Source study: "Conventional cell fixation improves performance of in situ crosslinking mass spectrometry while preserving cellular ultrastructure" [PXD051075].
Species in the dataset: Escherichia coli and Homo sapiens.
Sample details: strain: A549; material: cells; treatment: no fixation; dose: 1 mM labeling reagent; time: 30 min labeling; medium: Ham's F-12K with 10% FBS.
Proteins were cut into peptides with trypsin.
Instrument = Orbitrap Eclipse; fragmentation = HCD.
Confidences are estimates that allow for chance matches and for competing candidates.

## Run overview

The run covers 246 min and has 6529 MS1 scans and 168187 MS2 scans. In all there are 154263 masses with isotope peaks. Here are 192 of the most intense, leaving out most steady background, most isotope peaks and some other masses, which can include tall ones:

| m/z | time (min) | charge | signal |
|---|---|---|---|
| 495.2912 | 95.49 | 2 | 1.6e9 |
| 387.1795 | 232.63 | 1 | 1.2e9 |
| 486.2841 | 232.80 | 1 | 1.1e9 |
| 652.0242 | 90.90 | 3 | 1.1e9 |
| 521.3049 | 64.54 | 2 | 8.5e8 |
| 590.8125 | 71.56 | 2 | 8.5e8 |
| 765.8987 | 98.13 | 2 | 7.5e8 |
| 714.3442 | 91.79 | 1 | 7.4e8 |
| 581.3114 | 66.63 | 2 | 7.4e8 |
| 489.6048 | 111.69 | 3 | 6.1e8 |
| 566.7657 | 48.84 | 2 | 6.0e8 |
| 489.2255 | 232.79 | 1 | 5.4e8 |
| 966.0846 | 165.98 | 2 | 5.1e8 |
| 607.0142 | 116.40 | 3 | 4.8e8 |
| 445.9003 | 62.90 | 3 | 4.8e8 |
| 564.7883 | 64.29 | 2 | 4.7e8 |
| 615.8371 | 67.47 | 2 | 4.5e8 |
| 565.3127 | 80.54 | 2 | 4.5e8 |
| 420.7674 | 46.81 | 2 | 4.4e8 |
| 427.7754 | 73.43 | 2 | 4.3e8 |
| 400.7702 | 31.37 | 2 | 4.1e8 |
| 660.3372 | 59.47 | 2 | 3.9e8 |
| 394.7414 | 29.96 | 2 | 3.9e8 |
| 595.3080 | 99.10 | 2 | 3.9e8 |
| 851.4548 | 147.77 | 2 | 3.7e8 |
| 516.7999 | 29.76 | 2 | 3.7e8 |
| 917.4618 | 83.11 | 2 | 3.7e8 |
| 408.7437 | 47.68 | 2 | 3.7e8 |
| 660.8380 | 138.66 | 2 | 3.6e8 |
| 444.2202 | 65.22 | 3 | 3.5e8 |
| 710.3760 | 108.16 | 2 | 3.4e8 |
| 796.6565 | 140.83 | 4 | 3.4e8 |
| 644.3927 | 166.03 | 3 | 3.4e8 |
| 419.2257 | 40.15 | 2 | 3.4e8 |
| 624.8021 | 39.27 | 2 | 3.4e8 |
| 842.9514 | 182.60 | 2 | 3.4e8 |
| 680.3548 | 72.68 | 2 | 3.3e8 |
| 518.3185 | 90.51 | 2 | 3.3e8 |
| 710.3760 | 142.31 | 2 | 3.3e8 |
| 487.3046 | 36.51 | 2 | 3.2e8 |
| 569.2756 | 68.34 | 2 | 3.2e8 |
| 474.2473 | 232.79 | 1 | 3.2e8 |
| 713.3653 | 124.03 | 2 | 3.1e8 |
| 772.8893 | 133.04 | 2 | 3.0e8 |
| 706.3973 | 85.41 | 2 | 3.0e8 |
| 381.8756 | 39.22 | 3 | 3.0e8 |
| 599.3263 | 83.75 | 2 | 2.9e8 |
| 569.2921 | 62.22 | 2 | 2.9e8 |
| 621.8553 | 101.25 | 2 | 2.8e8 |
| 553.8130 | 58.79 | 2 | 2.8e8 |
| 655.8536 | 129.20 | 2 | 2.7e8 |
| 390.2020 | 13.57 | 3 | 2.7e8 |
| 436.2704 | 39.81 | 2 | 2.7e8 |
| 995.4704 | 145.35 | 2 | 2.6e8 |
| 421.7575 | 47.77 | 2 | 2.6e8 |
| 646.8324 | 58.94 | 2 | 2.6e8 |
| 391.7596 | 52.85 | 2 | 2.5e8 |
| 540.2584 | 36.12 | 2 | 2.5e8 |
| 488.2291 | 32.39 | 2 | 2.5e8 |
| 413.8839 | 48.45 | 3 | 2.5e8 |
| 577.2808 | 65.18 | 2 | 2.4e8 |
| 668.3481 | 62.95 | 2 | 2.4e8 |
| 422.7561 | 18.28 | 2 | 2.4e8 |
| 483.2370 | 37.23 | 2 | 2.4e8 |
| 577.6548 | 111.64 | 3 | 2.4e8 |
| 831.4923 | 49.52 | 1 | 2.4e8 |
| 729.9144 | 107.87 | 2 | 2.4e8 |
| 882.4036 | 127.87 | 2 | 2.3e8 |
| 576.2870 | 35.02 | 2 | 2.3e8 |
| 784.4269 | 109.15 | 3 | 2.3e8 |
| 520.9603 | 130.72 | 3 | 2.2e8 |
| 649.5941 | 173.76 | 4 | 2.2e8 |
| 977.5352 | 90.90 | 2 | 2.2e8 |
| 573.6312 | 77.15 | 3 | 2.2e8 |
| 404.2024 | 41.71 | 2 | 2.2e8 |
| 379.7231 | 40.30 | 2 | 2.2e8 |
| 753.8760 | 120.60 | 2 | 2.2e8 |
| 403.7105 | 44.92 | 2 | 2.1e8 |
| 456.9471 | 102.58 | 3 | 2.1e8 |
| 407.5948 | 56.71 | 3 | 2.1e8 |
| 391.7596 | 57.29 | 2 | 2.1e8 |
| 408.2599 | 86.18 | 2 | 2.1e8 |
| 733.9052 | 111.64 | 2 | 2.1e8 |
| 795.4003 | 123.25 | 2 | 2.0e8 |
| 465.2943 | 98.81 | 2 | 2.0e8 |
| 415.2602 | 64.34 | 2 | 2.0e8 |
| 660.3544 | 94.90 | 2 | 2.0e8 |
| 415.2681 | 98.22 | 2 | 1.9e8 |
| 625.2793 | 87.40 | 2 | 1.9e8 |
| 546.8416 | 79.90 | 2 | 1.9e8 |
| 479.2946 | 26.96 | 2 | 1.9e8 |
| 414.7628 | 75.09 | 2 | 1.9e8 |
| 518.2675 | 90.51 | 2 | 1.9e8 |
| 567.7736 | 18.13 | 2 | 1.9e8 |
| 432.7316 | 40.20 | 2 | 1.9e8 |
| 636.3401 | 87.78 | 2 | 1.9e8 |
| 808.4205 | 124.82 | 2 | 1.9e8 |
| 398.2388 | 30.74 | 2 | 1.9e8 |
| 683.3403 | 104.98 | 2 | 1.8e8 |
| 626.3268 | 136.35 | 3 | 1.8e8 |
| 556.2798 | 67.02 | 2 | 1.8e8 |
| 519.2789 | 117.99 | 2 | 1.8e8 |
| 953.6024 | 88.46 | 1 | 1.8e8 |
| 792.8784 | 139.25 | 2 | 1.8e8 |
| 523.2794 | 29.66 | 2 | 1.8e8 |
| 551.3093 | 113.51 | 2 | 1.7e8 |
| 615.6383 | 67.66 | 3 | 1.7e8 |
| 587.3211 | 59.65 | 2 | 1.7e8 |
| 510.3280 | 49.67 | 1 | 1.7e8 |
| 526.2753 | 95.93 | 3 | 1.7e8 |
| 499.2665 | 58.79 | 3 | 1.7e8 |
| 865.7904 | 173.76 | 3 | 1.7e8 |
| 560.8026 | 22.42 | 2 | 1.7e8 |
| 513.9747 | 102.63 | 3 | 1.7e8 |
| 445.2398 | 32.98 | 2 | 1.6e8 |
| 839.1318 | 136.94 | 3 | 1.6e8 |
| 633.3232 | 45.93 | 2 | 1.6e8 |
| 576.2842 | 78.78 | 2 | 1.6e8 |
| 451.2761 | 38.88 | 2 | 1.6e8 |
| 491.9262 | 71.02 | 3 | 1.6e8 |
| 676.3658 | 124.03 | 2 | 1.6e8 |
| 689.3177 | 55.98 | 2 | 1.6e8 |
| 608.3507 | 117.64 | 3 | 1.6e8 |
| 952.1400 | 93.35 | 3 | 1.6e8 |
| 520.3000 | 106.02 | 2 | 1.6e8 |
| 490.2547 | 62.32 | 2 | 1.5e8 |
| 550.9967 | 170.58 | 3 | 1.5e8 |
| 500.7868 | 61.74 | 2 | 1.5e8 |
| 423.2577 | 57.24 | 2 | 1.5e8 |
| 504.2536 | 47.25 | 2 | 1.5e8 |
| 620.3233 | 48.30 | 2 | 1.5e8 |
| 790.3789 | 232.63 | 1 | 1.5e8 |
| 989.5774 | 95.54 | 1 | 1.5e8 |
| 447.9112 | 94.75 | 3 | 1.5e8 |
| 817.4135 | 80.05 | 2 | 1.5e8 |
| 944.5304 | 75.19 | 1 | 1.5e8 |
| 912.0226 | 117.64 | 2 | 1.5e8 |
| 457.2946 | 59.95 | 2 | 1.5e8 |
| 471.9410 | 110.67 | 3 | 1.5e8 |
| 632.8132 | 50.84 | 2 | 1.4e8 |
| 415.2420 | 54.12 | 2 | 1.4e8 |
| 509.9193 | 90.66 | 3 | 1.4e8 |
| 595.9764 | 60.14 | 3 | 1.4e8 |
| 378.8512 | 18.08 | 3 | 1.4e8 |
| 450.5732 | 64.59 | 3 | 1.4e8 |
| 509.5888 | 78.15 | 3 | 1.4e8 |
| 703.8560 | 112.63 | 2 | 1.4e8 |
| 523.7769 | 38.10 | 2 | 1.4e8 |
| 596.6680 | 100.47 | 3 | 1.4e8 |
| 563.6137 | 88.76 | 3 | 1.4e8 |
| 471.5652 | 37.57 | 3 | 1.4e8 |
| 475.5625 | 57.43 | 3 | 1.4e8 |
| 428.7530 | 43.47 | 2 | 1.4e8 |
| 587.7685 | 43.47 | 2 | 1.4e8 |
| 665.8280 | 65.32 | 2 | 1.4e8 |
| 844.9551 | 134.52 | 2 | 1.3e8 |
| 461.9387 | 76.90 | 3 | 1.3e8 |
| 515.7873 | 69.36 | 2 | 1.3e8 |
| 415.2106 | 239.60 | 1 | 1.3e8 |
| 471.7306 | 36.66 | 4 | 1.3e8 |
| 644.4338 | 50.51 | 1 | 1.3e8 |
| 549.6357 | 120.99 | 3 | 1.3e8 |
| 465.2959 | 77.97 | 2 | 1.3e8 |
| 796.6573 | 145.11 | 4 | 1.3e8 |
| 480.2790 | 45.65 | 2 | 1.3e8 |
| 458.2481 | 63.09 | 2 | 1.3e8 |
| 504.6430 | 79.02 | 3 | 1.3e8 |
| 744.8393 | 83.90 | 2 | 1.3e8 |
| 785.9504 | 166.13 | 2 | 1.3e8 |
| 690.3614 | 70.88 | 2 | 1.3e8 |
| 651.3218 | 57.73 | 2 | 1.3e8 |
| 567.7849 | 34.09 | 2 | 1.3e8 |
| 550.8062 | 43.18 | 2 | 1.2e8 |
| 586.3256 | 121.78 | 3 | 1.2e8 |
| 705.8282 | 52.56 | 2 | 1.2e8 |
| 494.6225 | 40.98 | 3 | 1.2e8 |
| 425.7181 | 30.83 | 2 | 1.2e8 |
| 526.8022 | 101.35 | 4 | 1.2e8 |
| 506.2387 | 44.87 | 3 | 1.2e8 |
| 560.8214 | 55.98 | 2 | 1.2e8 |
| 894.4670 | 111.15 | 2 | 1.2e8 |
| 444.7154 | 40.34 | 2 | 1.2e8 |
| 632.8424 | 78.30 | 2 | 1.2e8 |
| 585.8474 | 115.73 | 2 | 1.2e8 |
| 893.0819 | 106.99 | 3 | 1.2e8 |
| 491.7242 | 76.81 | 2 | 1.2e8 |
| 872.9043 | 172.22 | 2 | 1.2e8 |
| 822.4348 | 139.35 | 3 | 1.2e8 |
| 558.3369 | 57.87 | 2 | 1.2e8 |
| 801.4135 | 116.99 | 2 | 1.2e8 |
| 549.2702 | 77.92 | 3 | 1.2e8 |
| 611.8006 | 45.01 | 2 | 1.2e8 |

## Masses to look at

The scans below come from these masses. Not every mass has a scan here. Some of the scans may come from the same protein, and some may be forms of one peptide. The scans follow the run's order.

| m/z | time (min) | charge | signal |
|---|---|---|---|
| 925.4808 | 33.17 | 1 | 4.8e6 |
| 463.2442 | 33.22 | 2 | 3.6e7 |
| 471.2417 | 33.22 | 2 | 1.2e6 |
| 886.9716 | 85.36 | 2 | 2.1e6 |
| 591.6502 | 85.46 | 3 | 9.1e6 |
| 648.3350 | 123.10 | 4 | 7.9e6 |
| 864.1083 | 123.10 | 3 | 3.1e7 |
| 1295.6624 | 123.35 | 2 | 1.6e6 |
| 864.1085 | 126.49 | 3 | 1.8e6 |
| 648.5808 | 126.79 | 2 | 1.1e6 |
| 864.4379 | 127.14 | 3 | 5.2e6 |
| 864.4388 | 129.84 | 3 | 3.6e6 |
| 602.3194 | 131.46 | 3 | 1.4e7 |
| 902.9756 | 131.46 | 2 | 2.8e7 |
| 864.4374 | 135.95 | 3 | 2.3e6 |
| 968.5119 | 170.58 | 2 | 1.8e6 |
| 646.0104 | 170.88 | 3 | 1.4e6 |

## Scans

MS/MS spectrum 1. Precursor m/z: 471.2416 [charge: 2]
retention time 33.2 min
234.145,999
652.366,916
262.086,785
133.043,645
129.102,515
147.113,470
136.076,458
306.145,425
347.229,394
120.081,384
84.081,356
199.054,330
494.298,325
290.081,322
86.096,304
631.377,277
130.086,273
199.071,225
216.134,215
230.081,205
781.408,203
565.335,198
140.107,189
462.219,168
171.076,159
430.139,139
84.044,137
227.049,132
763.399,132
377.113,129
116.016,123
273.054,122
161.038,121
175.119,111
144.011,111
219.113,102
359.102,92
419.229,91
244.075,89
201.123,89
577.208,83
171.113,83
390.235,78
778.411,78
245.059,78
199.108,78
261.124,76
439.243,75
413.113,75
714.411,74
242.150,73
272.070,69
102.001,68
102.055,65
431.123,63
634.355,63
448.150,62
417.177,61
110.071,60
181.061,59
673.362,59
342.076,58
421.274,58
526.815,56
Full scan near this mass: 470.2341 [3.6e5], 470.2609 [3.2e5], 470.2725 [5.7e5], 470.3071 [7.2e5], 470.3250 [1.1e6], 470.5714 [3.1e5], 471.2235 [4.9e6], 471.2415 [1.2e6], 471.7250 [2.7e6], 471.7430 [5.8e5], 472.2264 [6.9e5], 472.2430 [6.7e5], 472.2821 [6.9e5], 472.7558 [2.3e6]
Plausible peptides:
1) YM(+15.99)GK(+56.03)GVSK (very likely)
From: Alpha-enolase (ENO1, P06733)
Peak annotations:
y1	147.113
y2	234.145
y4	390.235
y6	631.377
y7	778.411
y1-H2O	129.102
y1-NH3	130.086
y2-H2O	216.134
y7-CH4SO	714.411
precursor-CH4SO^2+	439.243
K-NH3 immonium	84.081
Y immonium	136.076

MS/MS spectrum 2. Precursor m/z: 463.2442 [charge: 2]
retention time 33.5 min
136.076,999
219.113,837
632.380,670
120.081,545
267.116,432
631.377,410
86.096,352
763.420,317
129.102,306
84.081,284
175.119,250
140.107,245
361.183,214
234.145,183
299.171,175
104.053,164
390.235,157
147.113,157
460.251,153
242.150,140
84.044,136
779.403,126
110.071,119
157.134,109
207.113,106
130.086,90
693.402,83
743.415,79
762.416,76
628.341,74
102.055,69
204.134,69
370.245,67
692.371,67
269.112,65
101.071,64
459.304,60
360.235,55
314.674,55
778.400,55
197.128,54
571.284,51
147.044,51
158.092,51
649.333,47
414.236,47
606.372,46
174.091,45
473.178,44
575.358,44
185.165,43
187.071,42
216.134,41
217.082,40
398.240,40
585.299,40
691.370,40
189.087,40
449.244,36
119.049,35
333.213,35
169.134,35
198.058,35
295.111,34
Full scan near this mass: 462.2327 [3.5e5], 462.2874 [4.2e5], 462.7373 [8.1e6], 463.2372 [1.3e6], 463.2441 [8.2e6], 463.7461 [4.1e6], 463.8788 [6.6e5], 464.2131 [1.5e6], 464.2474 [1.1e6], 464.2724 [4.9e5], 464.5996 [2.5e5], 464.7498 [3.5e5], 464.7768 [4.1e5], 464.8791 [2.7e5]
Against scan 1, the neutral mass is about 15.99 Da lighter. The peaks in common include that scan's y1, y2, y4 and y6. Moved by the same mass: that scan's y7 to 762.416.
Plausible peptides:
1) YMGK(+56.03)GVSK (very likely)
From: Alpha-enolase (ENO1, P06733)
Peak annotations:
y1	147.113
y2	234.145
y3	333.213
y4	390.235
y6	631.377
y7	762.416
b2	295.111
y1-H2O	129.102
y1-NH3	130.086
y2-H2O	216.134
a2	267.116
internal-GK(+56.03)G	299.171
internal-GK(+56.03)GV	398.240
K-NH3 immonium	84.081
M immonium	104.053
Y immonium	136.076

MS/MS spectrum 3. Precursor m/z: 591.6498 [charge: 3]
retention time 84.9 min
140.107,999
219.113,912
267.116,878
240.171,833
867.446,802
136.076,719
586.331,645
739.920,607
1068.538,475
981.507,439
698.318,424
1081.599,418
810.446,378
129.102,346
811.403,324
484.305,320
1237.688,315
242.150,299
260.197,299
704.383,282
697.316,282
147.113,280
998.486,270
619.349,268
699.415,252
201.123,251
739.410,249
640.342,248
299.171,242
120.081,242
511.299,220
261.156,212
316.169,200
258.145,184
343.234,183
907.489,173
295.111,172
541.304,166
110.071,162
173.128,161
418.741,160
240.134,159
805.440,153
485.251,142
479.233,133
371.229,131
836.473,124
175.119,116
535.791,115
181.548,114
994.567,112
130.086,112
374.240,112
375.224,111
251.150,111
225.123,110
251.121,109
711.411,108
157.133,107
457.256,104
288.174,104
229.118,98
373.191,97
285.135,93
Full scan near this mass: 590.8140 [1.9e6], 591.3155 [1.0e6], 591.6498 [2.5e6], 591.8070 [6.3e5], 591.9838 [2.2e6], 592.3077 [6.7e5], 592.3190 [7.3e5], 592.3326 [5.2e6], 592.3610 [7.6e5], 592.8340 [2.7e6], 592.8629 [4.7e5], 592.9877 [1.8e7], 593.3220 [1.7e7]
Compared with scan 2, the neutral mass is about 847.45 Da heavier. Shared peaks include that scan's b2 and y1. Moved by the same mass: scan 2's y2 to 1081.599 (y9 here), y4 to 1237.688 (y11 here).
Plausible peptides:
1) YMGK(+56.03)GVSK(+56.03)AVEHINK (very likely)
From: Alpha-enolase (ENO1, P06733)
Peak annotations:
y1	147.113
y2	261.156
y3	374.240
y4	511.299
y5	640.342
y6	739.410
y7	810.446
y8	994.567
y9	1081.599
y9^2+	541.304
y11	1237.688
y11^2+	619.349
y12^2+	711.411
y13^2+	739.920
y14^2+	805.440
b2	295.111
y1-H2O	129.102
y1-NH3	130.086
a2	267.116
internal-GK(+56.03)G	299.171
internal-VSK(+56.03)	371.229
internal-MGK(+56.03)	373.191
H immonium	110.071
Y immonium	136.076

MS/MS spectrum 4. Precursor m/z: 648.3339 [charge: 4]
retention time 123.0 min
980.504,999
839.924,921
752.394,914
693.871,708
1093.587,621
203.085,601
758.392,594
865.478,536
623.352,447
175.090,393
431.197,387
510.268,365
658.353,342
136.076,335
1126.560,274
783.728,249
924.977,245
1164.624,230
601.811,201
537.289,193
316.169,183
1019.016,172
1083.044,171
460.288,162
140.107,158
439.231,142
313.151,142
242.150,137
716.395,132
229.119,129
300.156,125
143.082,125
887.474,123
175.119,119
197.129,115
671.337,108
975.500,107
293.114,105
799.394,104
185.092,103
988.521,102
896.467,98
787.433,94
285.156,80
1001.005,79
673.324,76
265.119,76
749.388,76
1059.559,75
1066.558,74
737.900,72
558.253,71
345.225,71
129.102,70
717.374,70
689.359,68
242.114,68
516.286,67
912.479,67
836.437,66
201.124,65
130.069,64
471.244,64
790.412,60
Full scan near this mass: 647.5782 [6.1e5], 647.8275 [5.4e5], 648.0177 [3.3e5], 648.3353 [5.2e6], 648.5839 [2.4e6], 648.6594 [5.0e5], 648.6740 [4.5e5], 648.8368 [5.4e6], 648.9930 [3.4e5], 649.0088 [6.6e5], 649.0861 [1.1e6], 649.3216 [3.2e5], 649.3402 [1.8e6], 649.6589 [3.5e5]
Plausible peptides:
1) AAVPSGASTGIYEALELRDNDK(+56.03)TR (very likely)
From: Alpha-enolase (ENO1, P06733)
Peak annotations:
y1	175.119
y3	460.288
y5	689.359
y8^2+	537.289
y9^2+	601.811
y10^2+	658.353
y11^2+	693.871
y12^2+	758.392
y13^2+	839.924
y14^2+	896.467
y15^2+	924.977
y16^2+	975.500
y17^2+	1019.016
y19^2+	1083.044
y20^2+	1126.560
y21^3+	783.728
b2	143.082
b3	242.150
b10	799.394
b11	912.479
y12-H2O^2+	749.388
internal-PS	185.092
internal-VP	197.129
internal-PSG	242.114
internal-YE-CO	265.119
internal-YE	293.114
internal-DK(+56.03)	300.156
internal-PSGA	313.151
Y immonium	136.076

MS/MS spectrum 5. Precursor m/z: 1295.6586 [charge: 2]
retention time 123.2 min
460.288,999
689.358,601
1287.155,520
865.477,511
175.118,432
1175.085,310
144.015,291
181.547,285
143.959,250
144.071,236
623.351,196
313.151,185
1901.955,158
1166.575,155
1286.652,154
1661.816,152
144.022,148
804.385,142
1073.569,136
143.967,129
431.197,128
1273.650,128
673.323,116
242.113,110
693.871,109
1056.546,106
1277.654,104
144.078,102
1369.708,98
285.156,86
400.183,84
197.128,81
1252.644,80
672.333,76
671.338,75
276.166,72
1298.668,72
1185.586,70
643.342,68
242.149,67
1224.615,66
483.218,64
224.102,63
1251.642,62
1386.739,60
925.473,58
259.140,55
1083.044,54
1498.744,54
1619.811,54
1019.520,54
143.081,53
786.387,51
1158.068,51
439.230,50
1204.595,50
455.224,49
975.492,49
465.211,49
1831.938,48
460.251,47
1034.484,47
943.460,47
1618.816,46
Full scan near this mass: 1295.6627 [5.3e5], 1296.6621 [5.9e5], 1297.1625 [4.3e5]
Plausible peptides:
1) AAVPSGASTGIYEALELRDNDK(+56.03)TR (toss-up)
From: Alpha-enolase (ENO1, P06733), if the peptide is right
Peak annotations:
y1	175.118
y2	276.166
y3	460.288
y5	689.358
y6	804.385
y8	1073.569
y11	1386.739
y16^2+	975.492
y19^2+	1083.044
y21^2+	1175.085
y22^2+	1224.615
b2	143.081
b3	242.149
b19	1901.955
b22^2+	1158.068
y2-NH3	259.140
y5-NH3	672.333
y7-NH3	943.460
y8-NH3	1056.546
y9-NH3	1185.586
y10-NH3	1298.668
y11-NH3	1369.708
y12-NH3	1498.744
y13-NH3	1661.816
y21-NH3^2+	1166.575
precursor-H2O^2+	1286.652
precursor-NH3^2+	1287.155
internal-VP	197.128
internal-PSG-H2O	224.102
internal-PSG	242.113
internal-PSGA	313.151
internal-PSGAS	400.183

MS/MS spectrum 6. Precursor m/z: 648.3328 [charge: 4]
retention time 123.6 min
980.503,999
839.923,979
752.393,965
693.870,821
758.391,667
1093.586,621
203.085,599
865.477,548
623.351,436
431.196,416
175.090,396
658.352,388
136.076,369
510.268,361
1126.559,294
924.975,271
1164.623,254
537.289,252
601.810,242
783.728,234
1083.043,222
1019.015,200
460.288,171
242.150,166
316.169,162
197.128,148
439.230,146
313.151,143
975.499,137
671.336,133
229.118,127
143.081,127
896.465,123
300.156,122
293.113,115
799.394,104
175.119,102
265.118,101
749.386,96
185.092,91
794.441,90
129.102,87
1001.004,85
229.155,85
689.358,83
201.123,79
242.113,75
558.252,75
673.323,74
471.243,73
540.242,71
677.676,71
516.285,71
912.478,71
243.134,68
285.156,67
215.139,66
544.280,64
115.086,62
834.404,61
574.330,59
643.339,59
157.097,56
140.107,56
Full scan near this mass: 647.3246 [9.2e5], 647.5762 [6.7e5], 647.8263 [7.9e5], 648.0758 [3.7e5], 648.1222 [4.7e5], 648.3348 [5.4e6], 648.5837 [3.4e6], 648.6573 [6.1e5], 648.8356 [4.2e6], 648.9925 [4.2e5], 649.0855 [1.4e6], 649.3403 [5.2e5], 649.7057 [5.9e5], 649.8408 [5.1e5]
Same precursor as scan 4. The peaks in common include scan 4's y13^2+, y14^2+, y15^2+, y16^2+, y17^2+, y19^2+, y20^2+ and y21^3+.
Plausible peptides:
1) AAVPSGASTGIYEALELRDNDK(+56.03)TR (very likely)
From: Alpha-enolase (ENO1, P06733)
Peak annotations:
y1	175.119
y3	460.288
y5	689.358
y8^2+	537.289
y9^2+	601.810
y10^2+	658.352
y11^2+	693.870
y12^2+	758.391
y13^2+	839.923
y14^2+	896.465
y15^2+	924.975
y16^2+	975.499
y17^2+	1019.015
y19^2+	1083.043
y20^2+	1126.559
y21^3+	783.728
b2	143.081
b3	242.150
b10	799.394
b11	912.478
y12-H2O^2+	749.386
a2	115.086
internal-PS-CO	157.097
internal-PS	185.092
internal-VP	197.128
internal-LE-CO	215.139
internal-PSG	242.113
internal-LE	243.134
internal-YE-CO	265.118
internal-YE	293.113
internal-DK(+56.03)	300.156
internal-PSGA	313.151
Y immonium	136.076

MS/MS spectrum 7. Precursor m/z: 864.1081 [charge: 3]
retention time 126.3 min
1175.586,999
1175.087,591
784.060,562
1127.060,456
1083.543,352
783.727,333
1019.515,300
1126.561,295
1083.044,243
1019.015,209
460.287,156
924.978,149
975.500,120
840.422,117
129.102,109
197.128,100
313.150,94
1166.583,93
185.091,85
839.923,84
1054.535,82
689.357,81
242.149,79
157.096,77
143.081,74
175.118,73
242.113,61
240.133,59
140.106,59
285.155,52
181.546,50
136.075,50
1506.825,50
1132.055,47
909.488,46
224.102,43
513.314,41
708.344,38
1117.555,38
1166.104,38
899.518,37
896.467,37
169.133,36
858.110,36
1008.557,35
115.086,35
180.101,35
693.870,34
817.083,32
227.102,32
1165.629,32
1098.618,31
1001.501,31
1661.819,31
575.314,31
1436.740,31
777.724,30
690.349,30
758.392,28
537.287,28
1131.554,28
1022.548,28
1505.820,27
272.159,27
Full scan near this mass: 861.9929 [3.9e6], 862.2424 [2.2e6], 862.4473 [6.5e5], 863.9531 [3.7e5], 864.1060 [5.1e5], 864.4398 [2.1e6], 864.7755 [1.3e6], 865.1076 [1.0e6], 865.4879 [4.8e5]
The same neutral mass as scan 6, at another charge, but 3 min later. Shared peaks include scan 6's y13^2+, y14^2+, y15^2+, y16^2+, y17^2+, y19^2+, y20^2+ and y21^3+.
Plausible peptides:
1) AAVPSGASTGIYEALELRDNDK(+56.03)TR (very likely)
From: Alpha-enolase (ENO1, P06733)
Peak annotations:
y1	175.118
y3	460.287
y4	575.314
y5	689.357
y8^2+	537.287
y11^2+	693.870
y12^2+	758.392
y13^2+	839.923
y14^2+	896.467
y15^2+	924.978
y16^2+	975.500
y17^2+	1019.015
y18^2+	1054.535
y19^2+	1083.044
y20^2+	1126.561
y21^2+	1175.087
y21^3+	783.727
b2	143.081
b3	242.149
y13-NH3	1661.819
y20-H2O^2+	1117.555
y21-NH3^2+	1166.583
a2	115.086
precursor-H2O^3+	858.110
internal-PSG-H2O	224.102
internal-PSG	242.113
internal-TGI	272.159
internal-PSGA	313.150
Y immonium	136.075
y21^3+ isotope	784.060
y13^2+ isotope	840.422
y17^2+ isotope	1019.515
y19^2+ isotope	1083.543
y20^2+ isotope	1127.060
y21^2+ isotope	1175.586

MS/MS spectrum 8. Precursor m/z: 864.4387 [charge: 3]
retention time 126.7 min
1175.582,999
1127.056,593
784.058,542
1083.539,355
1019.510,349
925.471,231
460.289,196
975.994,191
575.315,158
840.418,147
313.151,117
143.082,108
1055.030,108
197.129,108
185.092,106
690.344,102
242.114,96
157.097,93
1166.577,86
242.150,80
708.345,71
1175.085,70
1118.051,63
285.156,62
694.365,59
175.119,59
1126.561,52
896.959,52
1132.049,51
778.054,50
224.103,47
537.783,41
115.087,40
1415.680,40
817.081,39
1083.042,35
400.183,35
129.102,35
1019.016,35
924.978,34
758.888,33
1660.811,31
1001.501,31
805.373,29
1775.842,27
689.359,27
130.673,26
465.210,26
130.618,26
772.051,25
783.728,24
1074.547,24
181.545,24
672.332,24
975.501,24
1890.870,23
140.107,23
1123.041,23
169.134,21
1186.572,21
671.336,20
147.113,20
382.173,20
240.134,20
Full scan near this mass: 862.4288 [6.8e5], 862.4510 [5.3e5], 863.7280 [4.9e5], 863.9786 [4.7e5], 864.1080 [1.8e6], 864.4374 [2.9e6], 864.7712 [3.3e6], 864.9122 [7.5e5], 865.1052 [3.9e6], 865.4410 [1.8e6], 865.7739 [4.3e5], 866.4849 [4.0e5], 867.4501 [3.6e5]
Against scan 4, this peptide measures about 0.99 Da heavier. The peaks in common include that scan's b2, b3 and y1. Moved by the same mass, divided by the ion's charge: scan 4's y5 to 690.344, y8^2+ to 537.783, y11^2+ to 694.365, y12^2+ to 758.888, y13^2+ to 840.418.
Plausible peptides:
1) AAVPSGASTGIYEALELRDNDK(+57.02)TR (toss-up)
2) AAVPSGASTGIYEALELRDND(+57.02)KTR (long shot)
From: Alpha-enolase (ENO1, P06733), if the peptide is right
Peak annotations (first sequence):
y1	175.119
y5	690.344
y6	805.373
y8^2+	537.783
y11^2+	694.365
y12^2+	758.888
y13^2+	840.418
y14^2+	896.959
y15^2+	925.471
y16^2+	975.994
y17^2+	1019.510
y18^2+	1055.030
y19^2+	1083.539
y20^2+	1127.056
y21^2+	1175.582
y21^3+	784.058
y22^3+	817.081
b2	143.082
b3	242.150
y20-H2O^2+	1118.051
y21-H2O^2+	1166.577
b13-H2O	1186.572
a2	115.087
internal-PS-CO	157.097
internal-VP-CO	169.134
internal-PS	185.092
internal-VP	197.129
internal-PSG-H2O	224.103
internal-PSG	242.114
internal-PSGA	313.151
internal-PSGAS	400.183

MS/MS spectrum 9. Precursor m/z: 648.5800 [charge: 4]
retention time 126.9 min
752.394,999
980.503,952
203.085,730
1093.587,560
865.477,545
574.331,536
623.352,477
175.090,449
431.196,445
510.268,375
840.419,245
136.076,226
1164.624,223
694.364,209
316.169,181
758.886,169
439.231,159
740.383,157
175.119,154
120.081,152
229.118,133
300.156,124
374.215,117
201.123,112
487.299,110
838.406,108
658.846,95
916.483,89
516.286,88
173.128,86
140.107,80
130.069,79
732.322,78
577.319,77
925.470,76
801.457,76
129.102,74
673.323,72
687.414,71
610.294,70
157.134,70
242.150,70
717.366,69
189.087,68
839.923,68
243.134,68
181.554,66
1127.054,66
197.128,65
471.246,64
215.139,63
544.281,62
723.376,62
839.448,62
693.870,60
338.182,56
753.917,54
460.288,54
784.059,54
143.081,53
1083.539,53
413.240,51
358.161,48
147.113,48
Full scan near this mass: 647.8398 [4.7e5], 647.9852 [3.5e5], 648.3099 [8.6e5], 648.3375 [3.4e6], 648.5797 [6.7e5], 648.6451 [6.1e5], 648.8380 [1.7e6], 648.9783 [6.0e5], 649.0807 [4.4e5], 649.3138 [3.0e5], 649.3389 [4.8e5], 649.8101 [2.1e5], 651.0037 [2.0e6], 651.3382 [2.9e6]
Plausible peptides:
1) AAVPSGASTGIYEALELRDNDK(+57.02)TR (long shot)
2) AAVPSGASTGIYEALELRDND(+57.02)KTR (long shot)
From: Alpha-enolase (ENO1, P06733), if the peptide is right
Peak annotations (first sequence):
y1	175.119
y10^2+	658.846
y11^2+	694.364
y12^2+	758.886
y13^2+	840.419
y15^2+	925.470
y19^2+	1083.539
y20^2+	1127.054
y21^3+	784.059
b2	143.081
b3	242.150
y5-NH3	673.323
Y immonium	136.076

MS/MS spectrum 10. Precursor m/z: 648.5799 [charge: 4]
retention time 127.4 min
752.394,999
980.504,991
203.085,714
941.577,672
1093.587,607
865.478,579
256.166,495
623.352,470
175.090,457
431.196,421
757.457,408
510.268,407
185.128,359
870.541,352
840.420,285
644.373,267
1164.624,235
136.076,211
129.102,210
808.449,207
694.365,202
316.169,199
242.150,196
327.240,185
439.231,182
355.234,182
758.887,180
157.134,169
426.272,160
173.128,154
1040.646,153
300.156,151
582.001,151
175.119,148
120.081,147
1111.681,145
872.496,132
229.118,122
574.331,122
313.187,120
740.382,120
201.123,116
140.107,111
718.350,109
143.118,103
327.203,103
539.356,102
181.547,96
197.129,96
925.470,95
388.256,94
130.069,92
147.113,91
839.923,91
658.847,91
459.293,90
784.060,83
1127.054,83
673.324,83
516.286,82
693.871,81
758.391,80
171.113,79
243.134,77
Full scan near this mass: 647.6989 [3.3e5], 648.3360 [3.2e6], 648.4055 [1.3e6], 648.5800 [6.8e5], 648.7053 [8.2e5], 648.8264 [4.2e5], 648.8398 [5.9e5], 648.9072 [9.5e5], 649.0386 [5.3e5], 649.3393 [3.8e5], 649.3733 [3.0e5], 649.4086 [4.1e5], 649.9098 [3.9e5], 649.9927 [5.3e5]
Plausible peptides:
1) AAVPSGASTGIYEALELRDNDK(+57.02)TR (long shot)
2) AAVPSGASTGIYEALELRDND(+57.02)KTR (long shot)
From: Alpha-enolase (ENO1, P06733), if the peptide is right
Peak annotations (first sequence):
y1	175.119
y10^2+	658.847
y11^2+	694.365
y12^2+	758.887
y13^2+	840.420
y15^2+	925.470
y20^2+	1127.054
y21^3+	784.060
b3	242.150
y5-NH3	673.324
Y immonium	136.076

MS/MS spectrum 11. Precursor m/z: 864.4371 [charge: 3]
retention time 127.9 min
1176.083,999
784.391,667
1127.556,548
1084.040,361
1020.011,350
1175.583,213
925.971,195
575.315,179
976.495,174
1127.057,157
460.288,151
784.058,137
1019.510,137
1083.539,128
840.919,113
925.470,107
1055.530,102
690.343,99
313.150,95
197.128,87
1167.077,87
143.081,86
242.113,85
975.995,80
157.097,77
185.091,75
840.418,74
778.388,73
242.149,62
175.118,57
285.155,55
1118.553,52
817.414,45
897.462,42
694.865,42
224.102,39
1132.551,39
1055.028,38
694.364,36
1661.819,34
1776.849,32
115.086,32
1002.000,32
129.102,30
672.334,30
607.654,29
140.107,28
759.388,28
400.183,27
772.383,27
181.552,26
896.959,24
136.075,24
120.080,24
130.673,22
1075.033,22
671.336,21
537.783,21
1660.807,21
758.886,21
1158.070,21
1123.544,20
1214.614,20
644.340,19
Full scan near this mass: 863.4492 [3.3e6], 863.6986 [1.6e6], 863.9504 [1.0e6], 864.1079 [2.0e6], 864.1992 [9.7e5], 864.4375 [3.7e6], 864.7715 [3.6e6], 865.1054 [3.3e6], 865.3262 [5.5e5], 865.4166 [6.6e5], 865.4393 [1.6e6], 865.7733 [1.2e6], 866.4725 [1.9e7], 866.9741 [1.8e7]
Compared with scan 4, the neutral mass is about 0.98 Da heavier. The peaks in common include scan 4's b2, b3 and y1. Shifted by that mass, divided by the ion's charge: scan 4's y8^2+ to 537.783, y11^2+ to 694.364, y12^2+ to 758.886, y13^2+ to 840.418, y14^2+ to 896.959.
Plausible peptides:
1) AAVPSGASTGIYEALELRDNDK(+57.02)TR (toss-up)
2) AAVPSGASTGIYEALELRDND(+57.02)KTR (long shot)
From: Alpha-enolase (ENO1, P06733), if the peptide is right
Peak annotations (first sequence):
y1	175.118
y8^2+	537.783
y11^2+	694.364
y12^2+	758.886
y13^2+	840.418
y14^2+	896.959
y15^2+	925.470
y16^2+	975.995
y17^2+	1019.510
y18^2+	1055.028
y19^2+	1083.539
y20^2+	1127.057
y21^2+	1175.583
y21^3+	784.058
b2	143.081
b3	242.149
y5-H2O	672.334
y13-H2O	1661.819
y19-NH3^2+	1075.033
y21-NH3^2+	1167.077
a2	115.086
internal-PSG-H2O	224.102
internal-PSG	242.113
internal-PSGA	313.150
internal-PSGAS	400.183
Y immonium	136.075
y11^2+ isotope	694.865
y12^2+ isotope	759.388
y13^2+ isotope	840.919
y14^2+ isotope	897.462
y15^2+ isotope	925.971
y16^2+ isotope	976.495

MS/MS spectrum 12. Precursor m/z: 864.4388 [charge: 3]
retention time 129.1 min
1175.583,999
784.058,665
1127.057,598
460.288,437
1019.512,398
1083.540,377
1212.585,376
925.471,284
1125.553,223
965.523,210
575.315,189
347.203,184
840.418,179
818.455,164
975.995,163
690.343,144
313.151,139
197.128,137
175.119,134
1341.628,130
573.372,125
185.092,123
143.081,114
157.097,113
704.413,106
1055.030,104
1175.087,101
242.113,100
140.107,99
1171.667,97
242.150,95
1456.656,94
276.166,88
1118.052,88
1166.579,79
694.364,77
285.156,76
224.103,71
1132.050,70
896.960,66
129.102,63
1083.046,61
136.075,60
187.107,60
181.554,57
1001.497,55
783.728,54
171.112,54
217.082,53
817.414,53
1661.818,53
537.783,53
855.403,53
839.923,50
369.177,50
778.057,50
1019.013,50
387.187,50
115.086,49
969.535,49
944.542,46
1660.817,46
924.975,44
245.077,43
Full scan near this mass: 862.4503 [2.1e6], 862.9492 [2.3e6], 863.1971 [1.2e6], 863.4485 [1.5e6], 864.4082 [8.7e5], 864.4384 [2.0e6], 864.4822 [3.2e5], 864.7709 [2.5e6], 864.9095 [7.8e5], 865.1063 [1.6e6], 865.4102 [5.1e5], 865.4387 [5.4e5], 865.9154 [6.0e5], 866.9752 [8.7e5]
Compared with scan 4, this peptide measures about 0.99 Da heavier. The peaks in common include that scan's b2, b3 and y1. Moved by the same mass, divided by the ion's charge: scan 4's y8^2+ to 537.783, y11^2+ to 694.364, y13^2+ to 840.418, y14^2+ to 896.960, y15^2+ to 925.471.
Plausible peptides:
1) AAVPSGASTGIYEALELRDNDK(+57.02)TR (toss-up)
2) AAVPSGASTGIYEALELRDND(+57.02)KTR (long shot)
From: Alpha-enolase (ENO1, P06733), if the peptide is right
Peak annotations (first sequence):
y1	175.119
y2	276.166
y8^2+	537.783
y11^2+	694.364
y13^2+	840.418
y14^2+	896.960
y15^2+	925.471
y16^2+	975.995
y17^2+	1019.512
y18^2+	1055.030
y19^2+	1083.540
y20^2+	1127.057
y21^2+	1175.583
y21^3+	784.058
b2	143.081
b3	242.150
y13-H2O	1661.818
y20-H2O^2+	1118.052
y21-H2O^2+	1166.579
a2	115.086
internal-PS-CO	157.097
internal-AV	171.112
internal-PS	185.092
internal-VP	197.128
internal-PSG-H2O	224.103
internal-PSG	242.113
internal-PSGA	313.151
Y immonium	136.075

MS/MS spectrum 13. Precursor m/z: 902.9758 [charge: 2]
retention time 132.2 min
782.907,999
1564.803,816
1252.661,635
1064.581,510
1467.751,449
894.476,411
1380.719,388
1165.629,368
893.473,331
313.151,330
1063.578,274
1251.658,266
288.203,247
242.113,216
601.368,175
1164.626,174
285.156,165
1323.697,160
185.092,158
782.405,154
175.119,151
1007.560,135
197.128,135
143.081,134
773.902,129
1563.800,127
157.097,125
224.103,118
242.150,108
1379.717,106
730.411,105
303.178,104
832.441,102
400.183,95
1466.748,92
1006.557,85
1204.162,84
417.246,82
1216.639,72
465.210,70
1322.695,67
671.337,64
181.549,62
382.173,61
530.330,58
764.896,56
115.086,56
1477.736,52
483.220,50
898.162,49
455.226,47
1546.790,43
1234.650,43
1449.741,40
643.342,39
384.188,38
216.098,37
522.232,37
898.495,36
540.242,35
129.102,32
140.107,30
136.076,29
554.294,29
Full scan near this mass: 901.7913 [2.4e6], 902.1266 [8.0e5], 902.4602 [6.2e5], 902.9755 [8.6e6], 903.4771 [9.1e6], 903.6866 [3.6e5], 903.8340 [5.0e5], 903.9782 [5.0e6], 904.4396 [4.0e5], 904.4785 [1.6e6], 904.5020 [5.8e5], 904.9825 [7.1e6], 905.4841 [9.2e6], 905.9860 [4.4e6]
Against scan 6, this peptide measures about 785.37 Da lighter. Shared peaks include scan 6's b2, b3 and y1.
Plausible peptides:
1) AAVPSGASTGIYEALELR (near certain)
From: Alpha-enolase (ENO1, P06733) (or a close relative)
Peak annotations:
y1	175.119
y2	288.203
y3	417.246
y4	530.330
y5	601.368
y6	730.411
y7	893.473
y8	1006.557
y9	1063.578
y10	1164.626
y11	1251.658
y12	1322.695
y13	1379.717
y14	1466.748
y15	1563.800
y15^2+	782.405
b2	143.081
b3	242.150
b7	554.294
a2	115.086
internal-SGA	216.098
internal-PSG-H2O	224.103
internal-PSG	242.113
internal-PSGA	313.151
internal-PSGAS	400.183
Y immonium	136.076

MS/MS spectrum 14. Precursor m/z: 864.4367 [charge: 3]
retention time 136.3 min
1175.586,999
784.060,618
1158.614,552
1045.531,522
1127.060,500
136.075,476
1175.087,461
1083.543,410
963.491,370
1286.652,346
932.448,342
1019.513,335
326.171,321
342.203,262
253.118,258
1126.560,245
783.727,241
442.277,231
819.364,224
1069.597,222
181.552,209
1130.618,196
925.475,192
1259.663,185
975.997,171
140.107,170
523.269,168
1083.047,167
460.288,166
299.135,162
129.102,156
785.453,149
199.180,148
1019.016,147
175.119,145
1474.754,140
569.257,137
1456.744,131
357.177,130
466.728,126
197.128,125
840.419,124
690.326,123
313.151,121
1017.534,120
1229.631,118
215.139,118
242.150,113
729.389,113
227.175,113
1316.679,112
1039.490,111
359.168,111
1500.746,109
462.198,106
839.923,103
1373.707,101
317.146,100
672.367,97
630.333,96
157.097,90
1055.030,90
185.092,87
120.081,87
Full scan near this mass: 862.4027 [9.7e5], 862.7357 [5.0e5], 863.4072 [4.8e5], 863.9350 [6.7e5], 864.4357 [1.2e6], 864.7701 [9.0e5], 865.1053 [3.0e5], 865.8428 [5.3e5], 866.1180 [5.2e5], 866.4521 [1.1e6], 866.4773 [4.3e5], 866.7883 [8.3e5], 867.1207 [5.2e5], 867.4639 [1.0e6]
Plausible peptides:
1) AAVPSGASTGIYEALELRDNDK(+57.02)TR (long shot)
2) AAVPSGASTGIYE(+57.02)ALELRDNDKTR (long shot)
From: Alpha-enolase (ENO1, P06733), if the peptide is right
Peak annotations (first sequence):
y1	175.119
y10	1316.679
y13^2+	840.419
y15^2+	925.475
y16^2+	975.997
y17^2+	1019.513
y18^2+	1055.030
y19^2+	1083.543
y20^2+	1127.060
y21^2+	1175.586
y21^3+	784.060
b3	242.150
internal-PSGA	313.151
internal-GAST	317.146
Y immonium	136.075

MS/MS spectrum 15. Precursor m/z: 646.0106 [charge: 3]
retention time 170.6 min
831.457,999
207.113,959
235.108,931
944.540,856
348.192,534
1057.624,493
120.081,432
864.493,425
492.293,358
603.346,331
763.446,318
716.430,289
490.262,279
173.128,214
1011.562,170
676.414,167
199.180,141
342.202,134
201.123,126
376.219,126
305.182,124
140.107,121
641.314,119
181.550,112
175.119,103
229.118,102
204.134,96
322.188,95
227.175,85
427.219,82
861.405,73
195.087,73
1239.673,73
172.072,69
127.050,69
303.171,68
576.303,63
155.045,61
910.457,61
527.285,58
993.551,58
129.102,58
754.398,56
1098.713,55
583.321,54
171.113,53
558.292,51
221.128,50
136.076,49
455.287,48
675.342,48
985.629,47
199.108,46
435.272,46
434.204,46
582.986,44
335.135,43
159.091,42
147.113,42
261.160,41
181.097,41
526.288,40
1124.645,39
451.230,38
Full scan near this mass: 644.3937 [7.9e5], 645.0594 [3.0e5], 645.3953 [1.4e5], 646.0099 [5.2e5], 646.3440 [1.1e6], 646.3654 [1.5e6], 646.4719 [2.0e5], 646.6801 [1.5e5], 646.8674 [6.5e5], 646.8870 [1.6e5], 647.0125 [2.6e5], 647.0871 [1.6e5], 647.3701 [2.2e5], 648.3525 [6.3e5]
Plausible peptides:
1) GNPTVEVDLFTSK(+56.03)GLFR (very likely)
From: Alpha-enolase (ENO1, P06733)
Peak annotations:
y1	175.119
y2	322.188
y3	435.272
y4	492.293
y5	676.414
y6	763.446
y7	864.493
y8	1011.562
y9	1124.645
y10	1239.673
b2	172.072
y8-H2O	993.551
b2-NH3	155.045
b5-H2O	451.230
internal-PTVE	427.219
internal-PTVEV	526.288
internal-PTVEVD	641.314
F immonium	120.081

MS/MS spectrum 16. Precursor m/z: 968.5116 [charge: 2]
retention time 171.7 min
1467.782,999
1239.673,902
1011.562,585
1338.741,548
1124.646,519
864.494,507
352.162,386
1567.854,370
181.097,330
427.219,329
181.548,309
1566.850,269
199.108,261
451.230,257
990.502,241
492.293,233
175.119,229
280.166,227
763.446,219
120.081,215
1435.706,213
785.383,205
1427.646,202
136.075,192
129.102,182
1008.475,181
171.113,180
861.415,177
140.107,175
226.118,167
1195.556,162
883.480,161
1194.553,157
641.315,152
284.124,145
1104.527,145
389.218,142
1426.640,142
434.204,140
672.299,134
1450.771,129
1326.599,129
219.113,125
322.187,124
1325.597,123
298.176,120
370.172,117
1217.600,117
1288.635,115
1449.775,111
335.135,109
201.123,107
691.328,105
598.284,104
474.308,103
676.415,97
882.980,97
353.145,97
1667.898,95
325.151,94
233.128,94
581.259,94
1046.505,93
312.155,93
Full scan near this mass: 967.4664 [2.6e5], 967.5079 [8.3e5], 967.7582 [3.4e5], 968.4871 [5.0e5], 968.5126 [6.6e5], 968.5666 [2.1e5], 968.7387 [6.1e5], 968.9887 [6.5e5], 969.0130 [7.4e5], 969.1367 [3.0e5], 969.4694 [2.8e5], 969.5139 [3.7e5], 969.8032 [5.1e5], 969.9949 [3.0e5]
Same neutral mass as scan 15, at another charge. The peaks in common include that scan's y2, y4, y5, y6, y7, y8, y9 and y10.
Plausible peptides:
1) GNPTVEVDLFTSK(+56.03)GLFR (very likely)
From: Alpha-enolase (ENO1, P06733)
Peak annotations:
y1	175.119
y2	322.187
y4	492.293
y5	676.415
y6	763.446
y7	864.494
y8	1011.562
y9	1124.646
y10	1239.673
y11	1338.741
y12	1467.782
y13	1566.850
y14	1667.898
y15^2+	882.980
b4	370.172
b6	598.284
y12-H2O	1449.775
b4-H2O	352.162
b4-NH3	353.145
b5-H2O	451.230
b6-NH3	581.259
internal-GL	171.113
internal-PT-H2O	181.097
internal-PT	199.108
internal-TV	201.123
internal-PTV-H2O	280.166
internal-PTV	298.176
internal-PTVE	427.219
internal-PTVEVD	641.315
F immonium	120.081
y15^2+ isotope	883.480
y12-H2O isotope	1450.771
y13 isotope	1567.854

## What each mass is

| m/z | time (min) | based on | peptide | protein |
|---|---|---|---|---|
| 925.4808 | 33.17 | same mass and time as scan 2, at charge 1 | YMGK(+56.03)GVSK | ENO1 |
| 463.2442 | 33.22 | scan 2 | YMGK(+56.03)GVSK | ENO1 |
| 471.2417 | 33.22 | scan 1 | YM(+15.99)GK(+56.03)GVSK | ENO1 |
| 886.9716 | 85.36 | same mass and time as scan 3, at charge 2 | YMGK(+56.03)GVSK(+56.03)AVEHINK | ENO1 |
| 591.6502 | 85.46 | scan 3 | YMGK(+56.03)GVSK(+56.03)AVEHINK | ENO1 |
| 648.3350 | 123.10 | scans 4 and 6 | AAVPSGASTGIYEALELRDNDK(+56.03)TR | ENO1 |
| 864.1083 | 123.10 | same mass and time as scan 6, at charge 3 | AAVPSGASTGIYEALELRDNDK(+56.03)TR | ENO1 |
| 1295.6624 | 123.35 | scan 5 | AAVPSGASTGIYEALELRDNDK(+56.03)TR (only a guess) | ENO1, if the peptide is right |
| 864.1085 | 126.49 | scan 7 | AAVPSGASTGIYEALELRDNDK(+56.03)TR | ENO1 |
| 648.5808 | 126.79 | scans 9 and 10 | AAVPSGASTGIYEALELRDNDK(+57.02)TR (only a guess) | ENO1, if the peptide is right |
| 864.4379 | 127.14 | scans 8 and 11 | AAVPSGASTGIYEALELRDNDK(+57.02)TR (uncertain) | ENO1, if the peptide is right |
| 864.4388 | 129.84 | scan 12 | AAVPSGASTGIYEALELRDNDK(+57.02)TR (uncertain) | ENO1, if the peptide is right |
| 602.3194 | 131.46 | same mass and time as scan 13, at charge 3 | AAVPSGASTGIYEALELR | ENO1 (or a close relative) |
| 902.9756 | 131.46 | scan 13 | AAVPSGASTGIYEALELR | ENO1 (or a close relative) |
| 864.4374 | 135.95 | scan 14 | AAVPSGASTGIYEALELRDNDK(+57.02)TR (only a guess) | ENO1, if the peptide is right |
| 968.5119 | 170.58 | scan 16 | GNPTVEVDLFTSK(+56.03)GLFR | ENO1 |
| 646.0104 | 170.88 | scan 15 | GNPTVEVDLFTSK(+56.03)GLFR | ENO1 |

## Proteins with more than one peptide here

- Scans 1, 2, 3, 4, 6, 7, 13, 15 and 16: 5 peptides of Alpha-enolase (ENO1, P06733). These scans cover residues 16-71 of its 434 residues. 1 of the peptides could also come from a close relative. Scans 5, 8, 9, 10, 11, 12 and 14 may belong here too.